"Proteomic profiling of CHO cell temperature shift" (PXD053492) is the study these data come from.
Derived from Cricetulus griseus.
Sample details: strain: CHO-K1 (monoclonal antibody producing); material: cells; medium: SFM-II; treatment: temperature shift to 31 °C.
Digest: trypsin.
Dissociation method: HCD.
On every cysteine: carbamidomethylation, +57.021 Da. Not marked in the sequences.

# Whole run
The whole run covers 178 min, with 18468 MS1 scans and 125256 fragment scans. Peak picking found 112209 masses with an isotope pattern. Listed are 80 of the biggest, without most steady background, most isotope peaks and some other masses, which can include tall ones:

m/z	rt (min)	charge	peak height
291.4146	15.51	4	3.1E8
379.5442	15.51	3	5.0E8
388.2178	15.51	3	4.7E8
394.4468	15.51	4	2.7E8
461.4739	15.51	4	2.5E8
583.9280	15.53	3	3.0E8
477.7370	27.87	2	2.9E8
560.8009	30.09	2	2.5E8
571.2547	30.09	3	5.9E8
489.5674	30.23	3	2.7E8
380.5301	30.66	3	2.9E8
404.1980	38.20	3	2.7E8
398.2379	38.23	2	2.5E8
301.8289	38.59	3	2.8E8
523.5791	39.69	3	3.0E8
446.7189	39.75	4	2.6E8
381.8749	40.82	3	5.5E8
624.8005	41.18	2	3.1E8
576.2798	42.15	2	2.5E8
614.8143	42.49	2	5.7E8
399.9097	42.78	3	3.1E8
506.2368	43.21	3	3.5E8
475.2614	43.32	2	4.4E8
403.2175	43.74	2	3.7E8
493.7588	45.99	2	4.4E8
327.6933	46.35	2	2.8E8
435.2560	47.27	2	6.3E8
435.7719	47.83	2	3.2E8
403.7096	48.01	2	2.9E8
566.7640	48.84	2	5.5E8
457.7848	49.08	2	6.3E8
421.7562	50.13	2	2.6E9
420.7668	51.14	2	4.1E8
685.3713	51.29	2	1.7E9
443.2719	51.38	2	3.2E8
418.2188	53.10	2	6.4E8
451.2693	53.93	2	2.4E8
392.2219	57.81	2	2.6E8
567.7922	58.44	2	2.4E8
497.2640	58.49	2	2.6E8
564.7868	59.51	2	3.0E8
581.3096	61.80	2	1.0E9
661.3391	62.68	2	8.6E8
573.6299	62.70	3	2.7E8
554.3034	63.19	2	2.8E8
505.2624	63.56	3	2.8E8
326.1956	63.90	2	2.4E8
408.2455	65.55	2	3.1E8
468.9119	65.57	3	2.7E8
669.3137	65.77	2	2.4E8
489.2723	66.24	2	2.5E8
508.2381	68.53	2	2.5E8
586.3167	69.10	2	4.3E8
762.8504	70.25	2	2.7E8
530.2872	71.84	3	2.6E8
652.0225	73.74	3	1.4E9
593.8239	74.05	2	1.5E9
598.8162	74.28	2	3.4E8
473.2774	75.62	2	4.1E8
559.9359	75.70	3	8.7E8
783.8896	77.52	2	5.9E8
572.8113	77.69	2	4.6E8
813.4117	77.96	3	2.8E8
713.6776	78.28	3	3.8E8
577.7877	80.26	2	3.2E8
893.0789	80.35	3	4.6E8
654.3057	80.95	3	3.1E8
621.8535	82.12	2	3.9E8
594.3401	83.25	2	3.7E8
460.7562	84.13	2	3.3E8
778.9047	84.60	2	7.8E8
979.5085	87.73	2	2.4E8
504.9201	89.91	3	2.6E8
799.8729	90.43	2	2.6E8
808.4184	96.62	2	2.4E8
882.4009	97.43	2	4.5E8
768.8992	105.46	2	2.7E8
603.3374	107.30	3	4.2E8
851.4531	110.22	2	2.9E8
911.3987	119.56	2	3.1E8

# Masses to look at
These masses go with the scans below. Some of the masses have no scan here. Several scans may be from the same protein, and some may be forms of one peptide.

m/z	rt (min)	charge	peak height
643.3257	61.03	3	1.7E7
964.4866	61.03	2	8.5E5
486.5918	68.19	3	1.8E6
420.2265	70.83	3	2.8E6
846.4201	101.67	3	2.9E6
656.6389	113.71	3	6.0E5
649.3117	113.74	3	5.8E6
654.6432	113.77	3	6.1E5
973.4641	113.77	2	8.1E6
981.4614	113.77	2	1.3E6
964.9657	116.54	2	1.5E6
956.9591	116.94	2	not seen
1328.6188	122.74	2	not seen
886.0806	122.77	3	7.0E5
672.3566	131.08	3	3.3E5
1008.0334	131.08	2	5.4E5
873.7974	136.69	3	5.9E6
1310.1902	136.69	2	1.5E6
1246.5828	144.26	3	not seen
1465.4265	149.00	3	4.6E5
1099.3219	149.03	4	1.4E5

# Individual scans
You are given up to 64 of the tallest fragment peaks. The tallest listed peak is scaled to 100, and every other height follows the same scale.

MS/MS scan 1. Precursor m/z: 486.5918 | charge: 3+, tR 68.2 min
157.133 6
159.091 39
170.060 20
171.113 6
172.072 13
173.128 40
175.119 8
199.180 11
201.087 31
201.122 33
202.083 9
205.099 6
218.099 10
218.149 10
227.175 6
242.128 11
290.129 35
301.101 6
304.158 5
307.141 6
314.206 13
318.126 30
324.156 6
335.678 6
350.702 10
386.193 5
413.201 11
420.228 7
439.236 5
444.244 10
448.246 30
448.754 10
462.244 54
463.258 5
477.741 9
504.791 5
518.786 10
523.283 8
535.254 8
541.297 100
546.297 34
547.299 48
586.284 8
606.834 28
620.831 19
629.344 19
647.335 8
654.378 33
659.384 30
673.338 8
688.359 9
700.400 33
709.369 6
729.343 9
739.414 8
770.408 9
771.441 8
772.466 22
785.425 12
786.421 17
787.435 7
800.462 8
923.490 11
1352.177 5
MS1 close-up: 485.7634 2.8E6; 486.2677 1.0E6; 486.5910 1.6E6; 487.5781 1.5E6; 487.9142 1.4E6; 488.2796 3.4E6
Peptide: FSRPGQLHIGFQA
Posterior probability: 99%
Peaks accounted for:
157.133 6 ?
159.091 39 ?
170.060 20 ?
171.113 6 ?
172.072 13 ?
173.128 40 ?
175.119 8 ?
199.180 11 ?
201.087 31 y2-NH3
201.122 33 ?
202.083 9 ?
205.099 6 ?
218.099 10 ?
218.149 10 ?
227.175 6 ?
242.128 11 ?
290.129 35 ?
301.101 6 ?
304.158 5 ?
307.141 6 ?
314.206 13 ?
318.126 30 ?
324.156 6 ?
335.678 6 ?
350.702 10 ?
386.193 5 ?
413.201 11 ?
420.228 7 ?
439.236 5 internal-RPGQ
444.244 10 ?
448.246 30 ?
448.754 10 ?
462.244 54 b8^2+
463.258 5 ?
477.741 9 ?
504.791 5 ?
518.786 10 b9^2+
523.283 8 ?
535.254 8 ?
541.297 100 ?
546.297 34 ?
547.299 48 b10^2+
586.284 8 ?
606.834 28 ?
620.831 19 b11^2+
629.344 19 ?
647.335 8 y12-NH3^2+
654.378 33 ?
659.384 30 ?
673.338 8 b6
688.359 9 ?
700.400 33 ?
709.369 6 ?
729.343 9 ?
739.414 8 ?
770.408 9 ?
771.441 8 ?
772.466 22 ?
785.425 12 y7
786.421 17 b7
787.435 7 ?
800.462 8 ?
923.490 11 b8
1352.177 5 ?

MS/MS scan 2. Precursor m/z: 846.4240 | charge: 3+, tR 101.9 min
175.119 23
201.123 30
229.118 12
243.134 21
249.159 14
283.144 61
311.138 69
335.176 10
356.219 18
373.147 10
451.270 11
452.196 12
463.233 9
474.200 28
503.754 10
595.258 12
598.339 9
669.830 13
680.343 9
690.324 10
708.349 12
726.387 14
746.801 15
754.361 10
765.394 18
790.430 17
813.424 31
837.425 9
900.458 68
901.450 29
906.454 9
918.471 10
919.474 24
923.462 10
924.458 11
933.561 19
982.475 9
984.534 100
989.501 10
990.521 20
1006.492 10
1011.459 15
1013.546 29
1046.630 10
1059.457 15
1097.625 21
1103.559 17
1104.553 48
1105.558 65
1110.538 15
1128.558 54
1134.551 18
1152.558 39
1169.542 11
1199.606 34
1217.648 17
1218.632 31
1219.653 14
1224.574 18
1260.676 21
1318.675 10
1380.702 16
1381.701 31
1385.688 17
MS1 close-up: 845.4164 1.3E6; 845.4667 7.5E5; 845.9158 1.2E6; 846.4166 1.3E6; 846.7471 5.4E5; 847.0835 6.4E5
Peptide: AVTLHDQGTTQWADLSSQFYLR
Posterior probability: 90%
Peaks accounted for:
175.119 23 y1
201.123 30 ?
229.118 12 ?
243.134 21 ?
249.159 14 ?
283.144 61 ?
311.138 69 ?
335.176 10 ?
356.219 18 ?
373.147 10 ?
451.270 11 y3
452.196 12 ?
463.233 9 ?
474.200 28 ?
503.754 10 b10-H2O^2+
595.258 12 ?
598.339 9 y4
669.830 13 b12^2+
680.343 9 ?
690.324 10 ?
708.349 12 ?
726.387 14 y5
746.801 15 ?
754.361 10 ?
765.394 18 b7
790.430 17 ?
813.424 31 y6
837.425 9 ?
900.458 68 y7
901.450 29 ?
906.454 9 ?
918.471 10 ?
919.474 24 ?
923.462 10 b9
924.458 11 b9 M+1
933.561 19 ?
982.475 9 ?
984.534 100 ?
989.501 10 ?
990.521 20 ?
1006.492 10 b10-H2O
1011.459 15 ?
1013.546 29 y8
1046.630 10 ?
1059.457 15 ?
1097.625 21 ?
1103.559 17 ?
1104.553 48 ?
1105.558 65 ?
1110.538 15 y9-H2O
1128.558 54 y9
1134.551 18 b11-H2O
1152.558 39 b11
1169.542 11 ?
1199.606 34 y10
1217.648 17 ?
1218.632 31 ?
1219.653 14 ?
1224.574 18 ?
1260.676 21 ?
1318.675 10 ?
1380.702 16 ?
1381.701 31 ?
1385.688 17 y11
Further peaks fit a co-eluting peptide: YFYINAEQVVQGMK, charge 2, m/z 845.42; its peaks: 311.138 is b2 | 335.176 is y3 | 463.233 is y4 | 474.200 is b3 | 918.471 is y8 | 1103.559 is y10

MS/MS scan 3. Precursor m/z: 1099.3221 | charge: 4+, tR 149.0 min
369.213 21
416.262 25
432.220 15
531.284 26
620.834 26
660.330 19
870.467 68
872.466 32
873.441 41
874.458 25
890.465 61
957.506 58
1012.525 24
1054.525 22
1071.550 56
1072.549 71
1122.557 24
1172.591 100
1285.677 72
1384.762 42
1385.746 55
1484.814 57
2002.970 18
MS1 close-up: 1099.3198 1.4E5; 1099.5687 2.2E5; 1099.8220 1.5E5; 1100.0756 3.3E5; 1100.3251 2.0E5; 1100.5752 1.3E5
Peptide: LAELNSYVPVTAYTGPLVEDFLSGFQVVVLTNSPLEDQLR
Posterior probability: 90%
Peaks accounted for:
369.213 21 internal-PVTA
416.262 25 y3
432.220 15 ?
531.284 26 y4
620.834 26 ?
660.330 19 y5
870.467 68 y7
872.466 32 b8-H2O
873.441 41 b8-NH3
874.458 25 ?
890.465 61 b8
957.506 58 y8
1012.525 24 ?
1054.525 22 y9-NH3
1071.550 56 y9
1072.549 71 y9 M+1
1122.557 24 ?
1172.591 100 y10
1285.677 72 y11
1384.762 42 y12
1385.746 55 ?
1484.814 57 ?
2002.970 18 ?

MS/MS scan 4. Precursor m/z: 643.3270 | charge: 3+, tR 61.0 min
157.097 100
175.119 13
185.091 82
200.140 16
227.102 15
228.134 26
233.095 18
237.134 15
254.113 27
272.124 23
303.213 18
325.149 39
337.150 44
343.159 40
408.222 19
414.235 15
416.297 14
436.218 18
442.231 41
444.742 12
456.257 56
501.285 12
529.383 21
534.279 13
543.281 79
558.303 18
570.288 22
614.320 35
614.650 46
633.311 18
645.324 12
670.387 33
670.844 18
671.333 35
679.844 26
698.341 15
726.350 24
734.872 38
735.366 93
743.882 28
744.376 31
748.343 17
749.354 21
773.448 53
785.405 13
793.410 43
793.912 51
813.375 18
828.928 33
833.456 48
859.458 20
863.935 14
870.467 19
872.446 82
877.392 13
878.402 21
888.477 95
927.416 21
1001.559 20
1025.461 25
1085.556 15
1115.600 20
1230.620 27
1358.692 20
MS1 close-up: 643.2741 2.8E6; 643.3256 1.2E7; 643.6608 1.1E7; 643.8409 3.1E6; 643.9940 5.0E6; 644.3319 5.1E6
Peptide: SPSAVQQDNLDEDLIRK
Posterior probability: 98%
Peaks accounted for:
157.097 100 a2
175.119 13 ?
185.091 82 b2
200.140 16 y3-NH3^2+
227.102 15 ?
228.134 26 internal-VQ
233.095 18 ?
237.134 15 ?
254.113 27 b3-H2O
272.124 23 b3
303.213 18 y2
325.149 39 b4-H2O
337.150 44 ?
343.159 40 b4
408.222 19 ?
414.235 15 a5
416.297 14 y3
436.218 18 ?
442.231 41 b5
444.742 12 y7^2+
456.257 56 ?
501.285 12 y8^2+
529.383 21 y4
534.279 13 ?
543.281 79 ?
558.303 18 y9^2+
570.288 22 b6
614.320 35 y16^3+
614.650 46 y16^3+ M+1
633.311 18 ?
645.324 12 ?
670.387 33 ?
670.844 18 y11-H2O^2+
671.333 35 y11-NH3^2+
679.844 26 y11^2+
698.341 15 b7
726.350 24 ?
734.872 38 y12-H2O^2+
735.366 93 y12-NH3^2+
743.882 28 y12^2+
744.376 31 ?
748.343 17 ?
749.354 21 ?
773.448 53 y6
785.405 13 ?
793.410 43 y13^2+
793.912 51 y13^2+ M+1
813.375 18 b8
828.928 33 y14^2+
833.456 48 ?
859.458 20 ?
863.935 14 y15-NH3^2+
870.467 19 y7-H2O
872.446 82 y15^2+
877.392 13 ?
878.402 21 ?
888.477 95 y7
927.416 21 b9
1001.559 20 y8
1025.461 25 ?
1085.556 15 ?
1115.600 20 y9
1230.620 27 y10
1358.692 20 y11

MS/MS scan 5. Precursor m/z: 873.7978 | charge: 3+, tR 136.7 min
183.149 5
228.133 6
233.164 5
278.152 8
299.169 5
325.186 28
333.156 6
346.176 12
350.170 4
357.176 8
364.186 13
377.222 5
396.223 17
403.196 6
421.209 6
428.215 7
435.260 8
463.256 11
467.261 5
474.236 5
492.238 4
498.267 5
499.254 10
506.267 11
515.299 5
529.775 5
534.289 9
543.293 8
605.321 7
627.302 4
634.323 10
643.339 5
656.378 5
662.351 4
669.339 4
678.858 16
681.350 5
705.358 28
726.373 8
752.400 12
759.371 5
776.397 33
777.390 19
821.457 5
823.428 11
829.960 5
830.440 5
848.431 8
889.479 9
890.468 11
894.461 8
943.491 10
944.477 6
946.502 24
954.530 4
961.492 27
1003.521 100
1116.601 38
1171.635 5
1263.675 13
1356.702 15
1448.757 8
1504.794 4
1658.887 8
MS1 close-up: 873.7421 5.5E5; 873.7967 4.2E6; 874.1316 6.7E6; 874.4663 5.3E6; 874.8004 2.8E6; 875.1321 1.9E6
Peptide: LSYVAAGDLAPINAFIGGLAAQEVMK
Posterior probability: 99%
Peaks accounted for:
183.149 5 ?
228.133 6 internal-IN
233.164 5 ?
278.152 8 y2
299.169 5 internal-INA
325.186 28 internal-PIN
333.156 6 internal-NAF
346.176 12 b3-H2O
350.170 4 internal-SYV
357.176 8 internal-QEV
364.186 13 b3
377.222 5 y3
396.223 17 internal-APIN
403.196 6 ?
421.209 6 internal-SYVA
428.215 7 internal-AQEV
435.260 8 a4
463.256 11 b4
467.261 5 ?
474.236 5 ?
492.238 4 ?
498.267 5 ?
499.254 10 ?
506.267 11 y4
515.299 5 ?
529.775 5 ?
534.289 9 b5
543.293 8 internal-PINAF
605.321 7 b6
627.302 4 ?
634.323 10 y5
643.339 5 ?
656.378 5 internal-PINAFI
662.351 4 b7
669.339 4 ?
678.858 16 ?
681.350 5 ?
705.358 28 y6
726.373 8 ?
752.400 12 ?
759.371 5 b8-H2O
776.397 33 y7
777.390 19 ?
821.457 5 ?
823.428 11 ?
829.960 5 y16^2+
830.440 5 ?
848.431 8 ?
889.479 9 y8
890.468 11 b9
894.461 8 ?
943.491 10 b10-H2O
944.477 6 ?
946.502 24 y9
954.530 4 ?
961.492 27 b10
1003.521 100 y10
1116.601 38 y11
1171.635 5 b12
1263.675 13 y12
1356.702 15 b14
1448.757 8 y14
1504.794 4 ?
1658.887 8 y16

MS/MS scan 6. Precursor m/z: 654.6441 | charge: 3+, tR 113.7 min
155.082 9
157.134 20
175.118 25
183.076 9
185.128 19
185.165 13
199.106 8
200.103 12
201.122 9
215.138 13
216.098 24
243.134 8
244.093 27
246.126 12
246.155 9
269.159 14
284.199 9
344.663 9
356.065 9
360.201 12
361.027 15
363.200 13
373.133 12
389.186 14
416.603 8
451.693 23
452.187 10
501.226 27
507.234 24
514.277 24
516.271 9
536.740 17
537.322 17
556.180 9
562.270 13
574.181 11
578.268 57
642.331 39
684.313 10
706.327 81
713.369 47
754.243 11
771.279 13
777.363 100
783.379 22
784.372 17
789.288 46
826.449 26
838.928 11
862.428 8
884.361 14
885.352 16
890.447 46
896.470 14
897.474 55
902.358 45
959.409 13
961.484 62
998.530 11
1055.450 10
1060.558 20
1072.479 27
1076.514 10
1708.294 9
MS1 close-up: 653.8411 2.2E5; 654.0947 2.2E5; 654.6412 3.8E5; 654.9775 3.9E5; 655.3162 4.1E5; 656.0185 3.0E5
Peptide: NEEDATELVALAQAM[+15.9949]NAR
Posterior probability: 99%
Peaks accounted for:
155.082 9 ?
157.134 20 internal-AL-CO
175.118 25 y1
183.076 9 ?
185.128 19 internal-AL
185.165 13 ?
199.106 8 ?
200.103 12 internal-AQ
201.122 9 ?
215.138 13 internal-EL-CO
216.098 24 a2
243.134 8 internal-EL
244.093 27 b2
246.126 12 ?
246.155 9 y2
269.159 14 ?
284.199 9 ?
344.663 9 ?
356.065 9 ?
360.201 12 y3
361.027 15 ?
363.200 13 ?
373.133 12 b3
389.186 14 y7^2+
416.603 8 ?
451.693 23 ?
452.187 10 ?
501.226 27 ?
507.234 24 y4
514.277 24 ?
516.271 9 ?
536.740 17 ?
537.322 17 ?
556.180 9 ?
562.270 13 ?
574.181 11 ?
578.268 57 y5
642.331 39 y6-CH4SO
684.313 10 ?
706.327 81 y6
713.369 47 y7-CH4SO
754.243 11 ?
771.279 13 b7-H2O
777.363 100 y7
783.379 22 ?
784.372 17 ?
789.288 46 b7
826.449 26 y8-CH4SO
838.928 11 ?
862.428 8 ?
884.361 14 b8-H2O
885.352 16 b8-NH3
890.447 46 y8
896.470 14 ?
897.474 55 ?
902.358 45 ?
959.409 13 ?
961.484 62 y9
998.530 11 ?
1055.450 10 b10-NH3
1060.558 20 y10
1072.479 27 b10
1076.514 10 ?
1708.294 9 ?

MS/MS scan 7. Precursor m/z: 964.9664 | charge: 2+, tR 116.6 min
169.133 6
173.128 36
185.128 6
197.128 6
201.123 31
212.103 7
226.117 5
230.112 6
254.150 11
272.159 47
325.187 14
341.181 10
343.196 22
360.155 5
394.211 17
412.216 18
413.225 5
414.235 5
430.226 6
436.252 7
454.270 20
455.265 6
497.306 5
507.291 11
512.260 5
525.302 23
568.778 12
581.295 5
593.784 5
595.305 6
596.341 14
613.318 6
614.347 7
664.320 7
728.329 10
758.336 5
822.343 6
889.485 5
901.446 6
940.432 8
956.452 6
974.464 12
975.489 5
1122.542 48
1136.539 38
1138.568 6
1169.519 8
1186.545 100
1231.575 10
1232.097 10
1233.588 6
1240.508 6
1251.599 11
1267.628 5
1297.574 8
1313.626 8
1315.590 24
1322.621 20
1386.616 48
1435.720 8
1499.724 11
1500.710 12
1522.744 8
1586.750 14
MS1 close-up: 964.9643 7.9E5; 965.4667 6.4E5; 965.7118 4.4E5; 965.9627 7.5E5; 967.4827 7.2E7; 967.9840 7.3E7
Peptide: SLAASLAEPDFVM[+15.9949]TDFAK
Posterior probability: 99%
Peaks accounted for:
169.133 6 ?
173.128 36 a2
185.128 6 internal-LA
197.128 6 ?
201.123 31 b2
212.103 7 internal-AAS-H2O
226.117 5 ?
230.112 6 internal-AAS
254.150 11 b3-H2O
272.159 47 b3
325.187 14 b4-H2O
341.181 10 ?
343.196 22 b4
360.155 5 internal-PDF
394.211 17 ?
412.216 18 b5-H2O
413.225 5 ?
414.235 5 ?
430.226 6 b5
436.252 7 ?
454.270 20 ?
455.265 6 ?
497.306 5 ?
507.291 11 ?
512.260 5 ?
525.302 23 b6-H2O
568.778 12 ?
581.295 5 y5
593.784 5 y10^2+
595.305 6 ?
596.341 14 b7-H2O
613.318 6 ?
614.347 7 b7
664.320 7 ?
728.329 10 y6
758.336 5 ?
822.343 6 ?
889.485 5 ?
901.446 6 ?
940.432 8 ?
956.452 6 parent-NH3^2+
974.464 12 y8
975.489 5 ?
1122.542 48 y10-CH4SO
1136.539 38 ?
1138.568 6 ?
1169.519 8 y10-NH3
1186.545 100 y10
1231.575 10 ?
1232.097 10 ?
1233.588 6 ?
1240.508 6 ?
1251.599 11 ?
1267.628 5 ?
1297.574 8 y11-H2O
1313.626 8 ?
1315.590 24 y11
1322.621 20 y12-CH4SO
1386.616 48 y12
1435.720 8 ?
1499.724 11 y13
1500.710 12 ?
1522.744 8 y14-CH4SO
1586.750 14 y14

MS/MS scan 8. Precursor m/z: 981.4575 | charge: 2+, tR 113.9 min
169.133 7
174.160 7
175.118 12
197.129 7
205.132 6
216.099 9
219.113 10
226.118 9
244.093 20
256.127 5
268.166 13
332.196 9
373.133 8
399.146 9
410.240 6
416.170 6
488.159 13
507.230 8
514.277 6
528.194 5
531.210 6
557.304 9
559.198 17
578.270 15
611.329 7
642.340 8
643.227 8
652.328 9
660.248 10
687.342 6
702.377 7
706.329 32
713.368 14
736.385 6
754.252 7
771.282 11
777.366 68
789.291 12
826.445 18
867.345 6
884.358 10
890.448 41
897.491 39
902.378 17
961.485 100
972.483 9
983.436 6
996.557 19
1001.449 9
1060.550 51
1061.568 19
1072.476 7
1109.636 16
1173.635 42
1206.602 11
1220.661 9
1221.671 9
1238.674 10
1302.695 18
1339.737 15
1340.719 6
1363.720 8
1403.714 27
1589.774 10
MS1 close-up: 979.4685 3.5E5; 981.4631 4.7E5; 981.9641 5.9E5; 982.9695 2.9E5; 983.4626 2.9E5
The same neutral mass as scan 6, at another charge and at about the same time. Recurring here: that scan's y1, y4, y5, y6, y7, y8, y9 and y10.
Peptide: NEEDATELVALAQAM[+15.9949]NAR
Posterior probability: 99%
Peaks accounted for:
169.133 7 ?
174.160 7 ?
175.118 12 y1
197.129 7 ?
205.132 6 ?
216.099 9 a2
219.113 10 ?
226.118 9 ?
244.093 20 b2
256.127 5 ?
268.166 13 ?
332.196 9 ?
373.133 8 b3
399.146 9 ?
410.240 6 ?
416.170 6 ?
488.159 13 b4
507.230 8 y4
514.277 6 ?
528.194 5 ?
531.210 6 ?
557.304 9 ?
559.198 17 b5
578.270 15 y5
611.329 7 ?
642.340 8 ?
643.227 8 b6-NH3
652.328 9 ?
660.248 10 b6
687.342 6 ?
702.377 7 y13^2+
706.329 32 y6
713.368 14 y7-CH4SO
736.385 6 ?
754.252 7 ?
771.282 11 b7-H2O
777.366 68 y7
789.291 12 b7
826.445 18 y8-CH4SO
867.345 6 ?
884.358 10 b8-H2O
890.448 41 y8
897.491 39 y9-CH4SO
902.378 17 b8
961.485 100 y9
972.483 9 ?
983.436 6 b9-H2O
996.557 19 y10-CH4SO
1001.449 9 b9
1060.550 51 y10
1061.568 19 ?
1072.476 7 b10
1109.636 16 y11-CH4SO
1173.635 42 y11
1206.602 11 ?
1220.661 9 ?
1221.671 9 ?
1238.674 10 y12-CH4SO
1302.695 18 y12
1339.737 15 y13-CH4SO
1340.719 6 ?
1363.720 8 ?
1403.714 27 y13
1589.774 10 y15

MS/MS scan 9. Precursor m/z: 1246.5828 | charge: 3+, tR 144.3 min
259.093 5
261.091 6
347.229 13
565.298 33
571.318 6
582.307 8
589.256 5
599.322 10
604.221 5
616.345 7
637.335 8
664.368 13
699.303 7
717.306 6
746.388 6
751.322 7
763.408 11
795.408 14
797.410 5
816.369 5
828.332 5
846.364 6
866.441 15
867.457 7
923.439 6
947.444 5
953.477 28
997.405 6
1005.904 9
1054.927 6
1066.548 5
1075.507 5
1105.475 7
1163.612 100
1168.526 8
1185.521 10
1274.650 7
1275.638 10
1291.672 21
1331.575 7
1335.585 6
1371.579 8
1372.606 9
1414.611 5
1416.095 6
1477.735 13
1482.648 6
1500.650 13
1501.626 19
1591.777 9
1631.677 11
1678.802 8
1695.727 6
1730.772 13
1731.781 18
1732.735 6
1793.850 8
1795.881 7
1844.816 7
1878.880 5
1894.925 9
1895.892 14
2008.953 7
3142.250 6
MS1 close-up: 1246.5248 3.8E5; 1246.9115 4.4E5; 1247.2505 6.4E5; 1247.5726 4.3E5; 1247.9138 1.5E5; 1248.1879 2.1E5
Peptide: GLFGQLFCDFGEEMVLTDSNGEQPLSAMVSMVTK
Posterior probability: 90%
Peaks accounted for:
259.093 5 internal-EE
261.091 6 internal-EM
347.229 13 y3
565.298 33 y5
571.318 6 ?
582.307 8 y11^2+
589.256 5 ?
599.322 10 b6-NH3
604.221 5 ?
616.345 7 b6
637.335 8 y12-H2O^2+
664.368 13 y6
699.303 7 ?
717.306 6 ?
746.388 6 b7-NH3
751.322 7 ?
763.408 11 b7
795.408 14 y7
797.410 5 ?
816.369 5 ?
828.332 5 ?
846.364 6 ?
866.441 15 y8
867.457 7 ?
923.439 6 b8
947.444 5 ?
953.477 28 y9
997.405 6 ?
1005.904 9 ?
1054.927 6 ?
1066.548 5 y10
1075.507 5 ?
1105.475 7 ?
1163.612 100 y11
1168.526 8 b10-NH3
1185.521 10 b10
1274.650 7 y12-NH3
1275.638 10 ?
1291.672 21 y12
1331.575 7 ?
1335.585 6 ?
1371.579 8 b12
1372.606 9 ?
1414.611 5 ?
1416.095 6 ?
1477.735 13 y14
1482.648 6 b13-H2O
1500.650 13 b13
1501.626 19 ?
1591.777 9 y15
1631.677 11 b14
1678.802 8 y16
1695.727 6 ?
1730.772 13 b15
1731.781 18 b15 M+1
1732.735 6 ?
1793.850 8 y17
1795.881 7 ?
1844.816 7 ?
1878.880 5 ?
1894.925 9 ?
1895.892 14 ?
2008.953 7 ?
3142.250 6 ?

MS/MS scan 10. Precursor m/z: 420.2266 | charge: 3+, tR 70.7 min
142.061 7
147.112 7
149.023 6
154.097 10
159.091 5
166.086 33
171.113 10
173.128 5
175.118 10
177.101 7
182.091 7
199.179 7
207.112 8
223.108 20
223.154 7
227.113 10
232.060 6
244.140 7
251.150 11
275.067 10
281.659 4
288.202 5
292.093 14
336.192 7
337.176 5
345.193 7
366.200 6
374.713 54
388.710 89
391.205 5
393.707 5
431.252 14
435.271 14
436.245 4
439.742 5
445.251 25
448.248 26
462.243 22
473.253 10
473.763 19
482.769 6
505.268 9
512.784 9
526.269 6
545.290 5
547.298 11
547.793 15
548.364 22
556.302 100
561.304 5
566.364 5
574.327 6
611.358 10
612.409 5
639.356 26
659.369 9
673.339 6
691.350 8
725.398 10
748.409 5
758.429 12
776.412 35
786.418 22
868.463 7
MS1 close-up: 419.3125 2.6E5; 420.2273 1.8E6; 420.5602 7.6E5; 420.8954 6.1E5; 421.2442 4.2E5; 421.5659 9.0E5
Compared with scan 1, this peptide measures about 199.10 Da lighter. Recurring here: scan 1's b6, b7, b8^2+ and b10^2+.
Peptide: FSRPGQLHIGF
Posterior probability: 99%
Peaks accounted for:
142.061 7 ?
147.112 7 ?
149.023 6 ?
154.097 10 ?
159.091 5 ?
166.086 33 y1
171.113 10 ?
173.128 5 ?
175.118 10 ?
177.101 7 ?
182.091 7 ?
199.179 7 ?
207.112 8 a2
223.108 20 y2
223.154 7 ?
227.113 10 ?
232.060 6 ?
244.140 7 ?
251.150 11 ?
275.067 10 ?
281.659 4 ?
288.202 5 ?
292.093 14 ?
336.192 7 y3
337.176 5 b6^2+
345.193 7 ?
366.200 6 ?
374.713 54 ?
388.710 89 ?
391.205 5 b3
393.707 5 ?
431.252 14 ?
435.271 14 ?
436.245 4 ?
439.742 5 ?
445.251 25 ?
448.248 26 ?
462.243 22 b8^2+
473.253 10 y4
473.763 19 ?
482.769 6 ?
505.268 9 ?
512.784 9 y9^2+
526.269 6 ?
545.290 5 b5
547.298 11 b10^2+
547.793 15 y10-NH3^2+
548.364 22 ?
556.302 100 y10^2+
561.304 5 ?
566.364 5 ?
574.327 6 ?
611.358 10 ?
612.409 5 ?
639.356 26 ?
659.369 9 ?
673.339 6 b6
691.350 8 ?
725.398 10 ?
748.409 5 ?
758.429 12 a7
776.412 35 ?
786.418 22 b7
868.463 7 y8

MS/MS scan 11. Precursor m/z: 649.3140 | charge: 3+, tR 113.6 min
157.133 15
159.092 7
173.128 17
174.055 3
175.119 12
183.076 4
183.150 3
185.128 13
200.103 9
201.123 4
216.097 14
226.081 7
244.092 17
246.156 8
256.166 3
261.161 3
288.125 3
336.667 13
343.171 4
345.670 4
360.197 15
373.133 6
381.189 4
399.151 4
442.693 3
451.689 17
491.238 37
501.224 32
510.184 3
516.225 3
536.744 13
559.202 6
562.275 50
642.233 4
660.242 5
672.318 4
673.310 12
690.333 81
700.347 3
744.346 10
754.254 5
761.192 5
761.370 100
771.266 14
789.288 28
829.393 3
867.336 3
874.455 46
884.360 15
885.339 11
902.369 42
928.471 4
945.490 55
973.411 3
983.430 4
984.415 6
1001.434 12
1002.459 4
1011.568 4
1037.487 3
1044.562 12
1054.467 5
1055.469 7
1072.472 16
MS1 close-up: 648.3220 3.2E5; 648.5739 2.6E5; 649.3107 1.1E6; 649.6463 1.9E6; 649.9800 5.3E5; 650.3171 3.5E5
Compared with scan 8, the neutral mass is about 15.98 Da lighter. The peaks in common include scan 8's b3, b5, b6, b7, b8, b9, b10 and y1. Shifted by that mass: scan 8's y4 to 491.238, y6 to 690.333, y7 to 761.370, y8 to 874.455, y9 to 945.490.
Peptide: NEEDATELVALAQAMNAR
Posterior probability: 99%
Peaks accounted for:
157.133 15 internal-AL-CO
159.092 7 ?
173.128 17 ?
174.055 3 ?
175.119 12 y1
183.076 4 ?
183.150 3 ?
185.128 13 internal-AL
200.103 9 internal-AQ
201.123 4 ?
216.097 14 a2
226.081 7 b2-H2O
244.092 17 b2
246.156 8 y2
256.166 3 internal-ALA
261.161 3 ?
288.125 3 ?
336.667 13 ?
343.171 4 y3-NH3
345.670 4 y6^2+
360.197 15 y3
373.133 6 b3
381.189 4 y7^2+
399.151 4 ?
442.693 3 ?
451.689 17 ?
491.238 37 y4
501.224 32 ?
510.184 3 ?
516.225 3 ?
536.744 13 ?
559.202 6 b5
562.275 50 y5
642.233 4 b6-H2O
660.242 5 b6
672.318 4 ?
673.310 12 y6-NH3
690.333 81 y6
700.347 3 ?
744.346 10 y7-NH3
754.254 5 ?
761.192 5 ?
761.370 100 y7
771.266 14 ?
789.288 28 b7
829.393 3 ?
867.336 3 ?
874.455 46 y8
884.360 15 b8-H2O
885.339 11 b8-NH3
902.369 42 b8
928.471 4 y9-NH3
945.490 55 y9
973.411 3 ?
983.430 4 b9-H2O
984.415 6 b9-NH3
1001.434 12 b9
1002.459 4 ?
1011.568 4 ?
1037.487 3 ?
1044.562 12 y10
1054.467 5 b10-H2O
1055.469 7 ?
1072.472 16 b10

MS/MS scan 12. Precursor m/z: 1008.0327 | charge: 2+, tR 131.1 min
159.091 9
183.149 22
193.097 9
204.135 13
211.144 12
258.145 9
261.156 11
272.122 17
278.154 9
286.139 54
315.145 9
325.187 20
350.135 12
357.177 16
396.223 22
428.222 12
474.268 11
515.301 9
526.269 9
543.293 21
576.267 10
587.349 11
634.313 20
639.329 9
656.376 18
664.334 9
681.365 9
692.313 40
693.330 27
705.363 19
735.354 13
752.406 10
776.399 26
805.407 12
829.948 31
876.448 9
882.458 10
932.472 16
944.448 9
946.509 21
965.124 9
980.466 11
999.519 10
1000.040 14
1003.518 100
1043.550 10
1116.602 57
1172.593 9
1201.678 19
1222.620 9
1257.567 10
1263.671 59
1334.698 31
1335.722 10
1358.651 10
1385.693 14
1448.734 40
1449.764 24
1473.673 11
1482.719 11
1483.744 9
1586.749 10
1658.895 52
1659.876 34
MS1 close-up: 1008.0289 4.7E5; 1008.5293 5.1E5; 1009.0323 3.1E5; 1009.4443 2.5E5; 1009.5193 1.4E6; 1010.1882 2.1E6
Against scan 5, the neutral mass is about 604.32 Da lighter. The peaks in common include scan 5's y7, y9, y10, y11, y12, y14, y16 and y16^2+. Moved by the same mass: scan 5's b9 to 286.139 (b3 here), b10 to 357.177 (b4 here).
Peptide: GDLAPINAFIGGLAAQEVMK
Posterior probability: 99%
Peaks accounted for:
159.091 9 ?
183.149 22 internal-PI-CO
193.097 9 ?
204.135 13 ?
211.144 12 internal-PI
258.145 9 a3
261.156 11 ?
272.122 17 ?
278.154 9 y2
286.139 54 b3
315.145 9 ?
325.187 20 internal-PIN
350.135 12 ?
357.177 16 b4
396.223 22 internal-APIN
428.222 12 ?
474.268 11 ?
515.301 9 ?
526.269 9 ?
543.293 21 internal-PINAF
576.267 10 ?
587.349 11 ?
634.313 20 y5
639.329 9 ?
656.376 18 internal-PINAFI
664.334 9 b7-NH3
681.365 9 b7
692.313 40 ?
693.330 27 ?
705.363 19 y6
735.354 13 b8-NH3
752.406 10 b8
776.399 26 y7
805.407 12 ?
829.948 31 y16^2+
876.448 9 ?
882.458 10 ?
932.472 16 ?
944.448 9 ?
946.509 21 y9
965.124 9 ?
980.466 11 ?
999.519 10 parent-NH3^2+
1000.040 14 ?
1003.518 100 y10
1043.550 10 ?
1116.602 57 y11
1172.593 9 ?
1201.678 19 ?
1222.620 9 ?
1257.567 10 ?
1263.671 59 y12
1334.698 31 y13
1335.722 10 ?
1358.651 10 ?
1385.693 14 ?
1448.734 40 y14
1449.764 24 ?
1473.673 11 ?
1482.719 11 ?
1483.744 9 ?
1586.749 10 ?
1658.895 52 y16
1659.876 34 ?

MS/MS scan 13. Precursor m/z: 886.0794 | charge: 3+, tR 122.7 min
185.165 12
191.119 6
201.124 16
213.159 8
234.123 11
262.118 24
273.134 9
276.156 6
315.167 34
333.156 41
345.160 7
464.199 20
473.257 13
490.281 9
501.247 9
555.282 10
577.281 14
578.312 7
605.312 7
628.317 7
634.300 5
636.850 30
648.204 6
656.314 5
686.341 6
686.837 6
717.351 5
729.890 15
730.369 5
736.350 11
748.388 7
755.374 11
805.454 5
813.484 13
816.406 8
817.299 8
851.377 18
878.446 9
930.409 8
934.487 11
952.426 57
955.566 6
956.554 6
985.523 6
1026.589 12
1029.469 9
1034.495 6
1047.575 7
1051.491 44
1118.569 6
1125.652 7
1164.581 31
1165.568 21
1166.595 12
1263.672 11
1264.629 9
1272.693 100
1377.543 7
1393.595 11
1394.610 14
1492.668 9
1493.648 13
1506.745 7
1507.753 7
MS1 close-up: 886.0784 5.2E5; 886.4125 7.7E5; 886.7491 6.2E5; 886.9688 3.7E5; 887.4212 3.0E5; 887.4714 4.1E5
Peptide: NFAMIGLGCGEGGEVIVTDMDTIEK
Posterior probability: 99%
Peaks accounted for:
185.165 12 internal-VI-CO
191.119 6 ?
201.124 16 internal-VT
213.159 8 internal-VI
234.123 11 a2
262.118 24 b2
273.134 9 ?
276.156 6 y2
315.167 34 ?
333.156 41 b3
345.160 7 ?
464.199 20 b4
473.257 13 y4-NH3
490.281 9 y4
501.247 9 ?
555.282 10 ?
577.281 14 b5
578.312 7 ?
605.312 7 y5
628.317 7 ?
634.300 5 b6
636.850 30 ?
648.204 6 ?
656.314 5 ?
686.341 6 ?
686.837 6 ?
717.351 5 ?
729.890 15 ?
730.369 5 b7-NH3
736.350 11 y6
748.388 7 ?
755.374 11 ?
805.454 5 ?
813.484 13 ?
816.406 8 ?
817.299 8 ?
851.377 18 y7
878.446 9 ?
930.409 8 ?
934.487 11 ?
952.426 57 y8
955.566 6 ?
956.554 6 ?
985.523 6 ?
1026.589 12 ?
1029.469 9 ?
1034.495 6 ?
1047.575 7 ?
1051.491 44 y9
1118.569 6 ?
1125.652 7 ?
1164.581 31 y10
1165.568 21 ?
1166.595 12 ?
1263.672 11 y11
1264.629 9 ?
1272.693 100 ?
1377.543 7 ?
1393.595 11 b14
1394.610 14 b14 M+1
1492.668 9 b15
1493.648 13 ?
1506.745 7 y14
1507.753 7 y14 M+1

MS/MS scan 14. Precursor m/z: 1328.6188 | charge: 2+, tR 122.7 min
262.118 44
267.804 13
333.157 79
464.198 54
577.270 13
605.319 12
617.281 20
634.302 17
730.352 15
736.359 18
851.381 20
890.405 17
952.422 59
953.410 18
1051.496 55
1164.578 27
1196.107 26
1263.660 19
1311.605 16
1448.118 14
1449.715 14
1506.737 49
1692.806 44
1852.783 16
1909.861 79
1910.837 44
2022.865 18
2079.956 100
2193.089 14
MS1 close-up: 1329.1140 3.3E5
Same neutral mass as scan 13, at another charge and at about the same time. Recurring here: that scan's y5, y6, y7, y8, y9, y10, y11 and y14.
Peptide: NFAMIGLGCGEGGEVIVTDMDTIEK
Posterior probability: 99%
Peaks accounted for:
262.118 44 b2
267.804 13 ?
333.157 79 b3
464.198 54 b4
577.270 13 b5
605.319 12 y5
617.281 20 b6-NH3
634.302 17 b6
730.352 15 b7-NH3
736.359 18 y6
851.381 20 y7
890.405 17 ?
952.422 59 y8
953.410 18 ?
1051.496 55 y9
1164.578 27 y10
1196.107 26 ?
1263.660 19 y11
1311.605 16 ?
1448.118 14 ?
1449.715 14 y13
1506.737 49 y14
1692.806 44 y16
1852.783 16 ?
1909.861 79 y18
1910.837 44 ?
2022.865 18 ?
2079.956 100 y20
2193.089 14 ?

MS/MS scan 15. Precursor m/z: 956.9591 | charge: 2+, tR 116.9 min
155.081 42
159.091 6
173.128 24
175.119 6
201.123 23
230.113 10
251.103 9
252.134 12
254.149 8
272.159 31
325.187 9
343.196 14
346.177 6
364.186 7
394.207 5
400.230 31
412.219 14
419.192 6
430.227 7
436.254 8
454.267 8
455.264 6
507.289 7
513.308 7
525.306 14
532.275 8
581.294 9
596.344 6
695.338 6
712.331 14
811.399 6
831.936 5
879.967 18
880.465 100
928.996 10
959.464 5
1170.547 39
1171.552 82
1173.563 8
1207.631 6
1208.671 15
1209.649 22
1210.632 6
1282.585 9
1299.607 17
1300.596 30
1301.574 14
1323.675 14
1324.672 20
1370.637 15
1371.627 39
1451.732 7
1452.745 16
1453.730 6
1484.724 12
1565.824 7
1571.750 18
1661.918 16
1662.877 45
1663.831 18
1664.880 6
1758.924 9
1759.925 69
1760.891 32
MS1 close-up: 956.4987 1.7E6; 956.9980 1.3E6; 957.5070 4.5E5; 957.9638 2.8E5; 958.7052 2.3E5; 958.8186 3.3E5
Against scan 7, this peptide measures about 16.01 Da lighter. Recurring here: that scan's b2, b3, b4, b5 and y5. Shifted by that mass: that scan's y10 to 1170.547.
Peptide: SLAASLAEPDFVMTDFAK
Posterior probability: 90%
Peaks accounted for:
155.081 42 ?
159.091 6 ?
173.128 24 a2
175.119 6 ?
201.123 23 b2
230.113 10 internal-AAS
251.103 9 ?
252.134 12 ?
254.149 8 b3-H2O
272.159 31 b3
325.187 9 b4-H2O
343.196 14 b4
346.177 6 ?
364.186 7 ?
394.207 5 ?
400.230 31 ?
412.219 14 b5-H2O
419.192 6 ?
430.227 7 b5
436.254 8 ?
454.267 8 ?
455.264 6 ?
507.289 7 ?
513.308 7 ?
525.306 14 b6-H2O
532.275 8 ?
581.294 9 y5
596.344 6 b7-H2O
695.338 6 ?
712.331 14 y6
811.399 6 y7
831.936 5 ?
879.967 18 ?
880.465 100 ?
928.996 10 ?
959.464 5 ?
1170.547 39 y10
1171.552 82 ?
1173.563 8 ?
1207.631 6 ?
1208.671 15 ?
1209.649 22 ?
1210.632 6 ?
1282.585 9 ?
1299.607 17 ?
1300.596 30 ?
1301.574 14 ?
1323.675 14 ?
1324.672 20 ?
1370.637 15 y12
1371.627 39 ?
1451.732 7 ?
1452.745 16 ?
1453.730 6 ?
1484.724 12 ?
1565.824 7 ?
1571.750 18 ?
1661.918 16 ?
1662.877 45 ?
1663.831 18 ?
1664.880 6 ?
1758.924 9 ?
1759.925 69 ?
1760.891 32 ?

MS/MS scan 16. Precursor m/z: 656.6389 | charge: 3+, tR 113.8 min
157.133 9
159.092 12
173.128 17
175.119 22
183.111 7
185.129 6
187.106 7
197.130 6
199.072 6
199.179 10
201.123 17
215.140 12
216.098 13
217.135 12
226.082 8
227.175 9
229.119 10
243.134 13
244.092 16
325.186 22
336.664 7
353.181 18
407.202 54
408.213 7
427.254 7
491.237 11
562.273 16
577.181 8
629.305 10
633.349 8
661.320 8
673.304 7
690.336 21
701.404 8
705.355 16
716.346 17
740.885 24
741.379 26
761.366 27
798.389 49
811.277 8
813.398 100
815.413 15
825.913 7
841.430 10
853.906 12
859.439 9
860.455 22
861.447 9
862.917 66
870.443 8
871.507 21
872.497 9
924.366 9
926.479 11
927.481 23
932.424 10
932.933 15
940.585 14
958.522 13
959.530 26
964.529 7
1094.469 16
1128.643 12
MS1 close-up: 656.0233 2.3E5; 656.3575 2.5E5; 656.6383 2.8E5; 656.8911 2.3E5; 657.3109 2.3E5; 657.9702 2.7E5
Relative to scan 11, the neutral mass is about 21.97 Da heavier. Shared peaks include scan 11's b2, y1, y4, y5, y6 and y7. Moved by the same mass: scan 11's b7 to 811.277, b10 to 1094.469.
Peptide: NEEDATELVALAQAMNAR + a sodium ion in place of a proton (+21.982 Da) (site open)
Posterior probability: 90%
Peaks accounted for:
157.133 9 ?
159.092 12 ?
173.128 17 ?
175.119 22 y1
183.111 7 ?
185.129 6 ?
187.106 7 ?
197.130 6 ?
199.072 6 ?
199.179 10 ?
201.123 17 ?
215.140 12 ?
216.098 13 a2
217.135 12 ?
226.082 8 b2-H2O
227.175 9 ?
229.119 10 ?
243.134 13 ?
244.092 16 b2
325.186 22 ?
336.664 7 ?
353.181 18 ?
407.202 54 ?
408.213 7 ?
427.254 7 ?
491.237 11 y4
562.273 16 y5
577.181 8 ?
629.305 10 ?
633.349 8 ?
661.320 8 ?
673.304 7 y6-NH3
690.336 21 y6
701.404 8 ?
705.355 16 y13^2+
716.346 17 ?
740.885 24 y14^2+
741.379 26 ?
761.366 27 y7
798.389 49 y15^2+
811.277 8 b7
813.398 100 ?
815.413 15 ?
825.913 7 ?
841.430 10 ?
853.906 12 y16-H2O^2+
859.439 9 ?
860.455 22 ?
861.447 9 ?
862.917 66 y16^2+
870.443 8 ?
871.507 21 ?
872.497 9 ?
924.366 9 b8
926.479 11 ?
927.481 23 ?
932.424 10 ?
932.933 15 ?
940.585 14 ?
958.522 13 ?
959.530 26 ?
964.529 7 ?
1094.469 16 b10
1128.643 12 ?

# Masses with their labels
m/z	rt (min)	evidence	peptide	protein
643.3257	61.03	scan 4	SPSAVQQDNLDEDLIRK	Uba1
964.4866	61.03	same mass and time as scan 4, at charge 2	SPSAVQQDNLDEDLIRK	Uba1
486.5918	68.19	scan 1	FSRPGQLHIGFQA	Uba1
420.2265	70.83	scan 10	FSRPGQLHIGF	Uba1
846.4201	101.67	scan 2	AVTLHDQGTTQWADLSSQFYLR	Uba1
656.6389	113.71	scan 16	NEEDATELVALAQAMNAR + a sodium ion in place of a proton (+21.982 Da) (site open)	Uba1
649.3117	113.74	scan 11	NEEDATELVALAQAMNAR	Uba1
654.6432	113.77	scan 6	NEEDATELVALAQAM[+15.9949]NAR	Uba1
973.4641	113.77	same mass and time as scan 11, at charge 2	NEEDATELVALAQAMNAR	Uba1
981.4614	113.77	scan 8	NEEDATELVALAQAM[+15.9949]NAR	Uba1
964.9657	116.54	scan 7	SLAASLAEPDFVM[+15.9949]TDFAK	Uba1
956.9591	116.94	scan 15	SLAASLAEPDFVMTDFAK	Uba1
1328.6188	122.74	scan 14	NFAMIGLGCGEGGEVIVTDMDTIEK	Uba1
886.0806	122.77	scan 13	NFAMIGLGCGEGGEVIVTDMDTIEK	Uba1
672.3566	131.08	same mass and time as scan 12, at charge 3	GDLAPINAFIGGLAAQEVMK	Uba1
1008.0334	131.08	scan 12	GDLAPINAFIGGLAAQEVMK	Uba1
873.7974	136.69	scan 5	LSYVAAGDLAPINAFIGGLAAQEVMK	Uba1
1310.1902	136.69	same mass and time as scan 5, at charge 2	LSYVAAGDLAPINAFIGGLAAQEVMK	Uba1
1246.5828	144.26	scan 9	GLFGQLFCDFGEEMVLTDSNGEQPLSAMVSMVTK	Uba1
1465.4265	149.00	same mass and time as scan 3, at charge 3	LAELNSYVPVTAYTGPLVEDFLSGFQVVVLTNSPLEDQLR	Uba1
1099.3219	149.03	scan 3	LAELNSYVPVTAYTGPLVEDFLSGFQVVVLTNSPLEDQLR	Uba1

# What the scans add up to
- Scans 1, 2, 3, 4, 5, 6, 7, 8, 9, 10, 11, 12, 13, 14, 15 and 16: 11 peptides of Ubiquitin-like modifier-activating enzyme 1 (Uba1, G3IBG3). These scans cover residues 98-119, 135-174, 193-226, 305-335, 351-411 and 486-510 of its 1058 residues.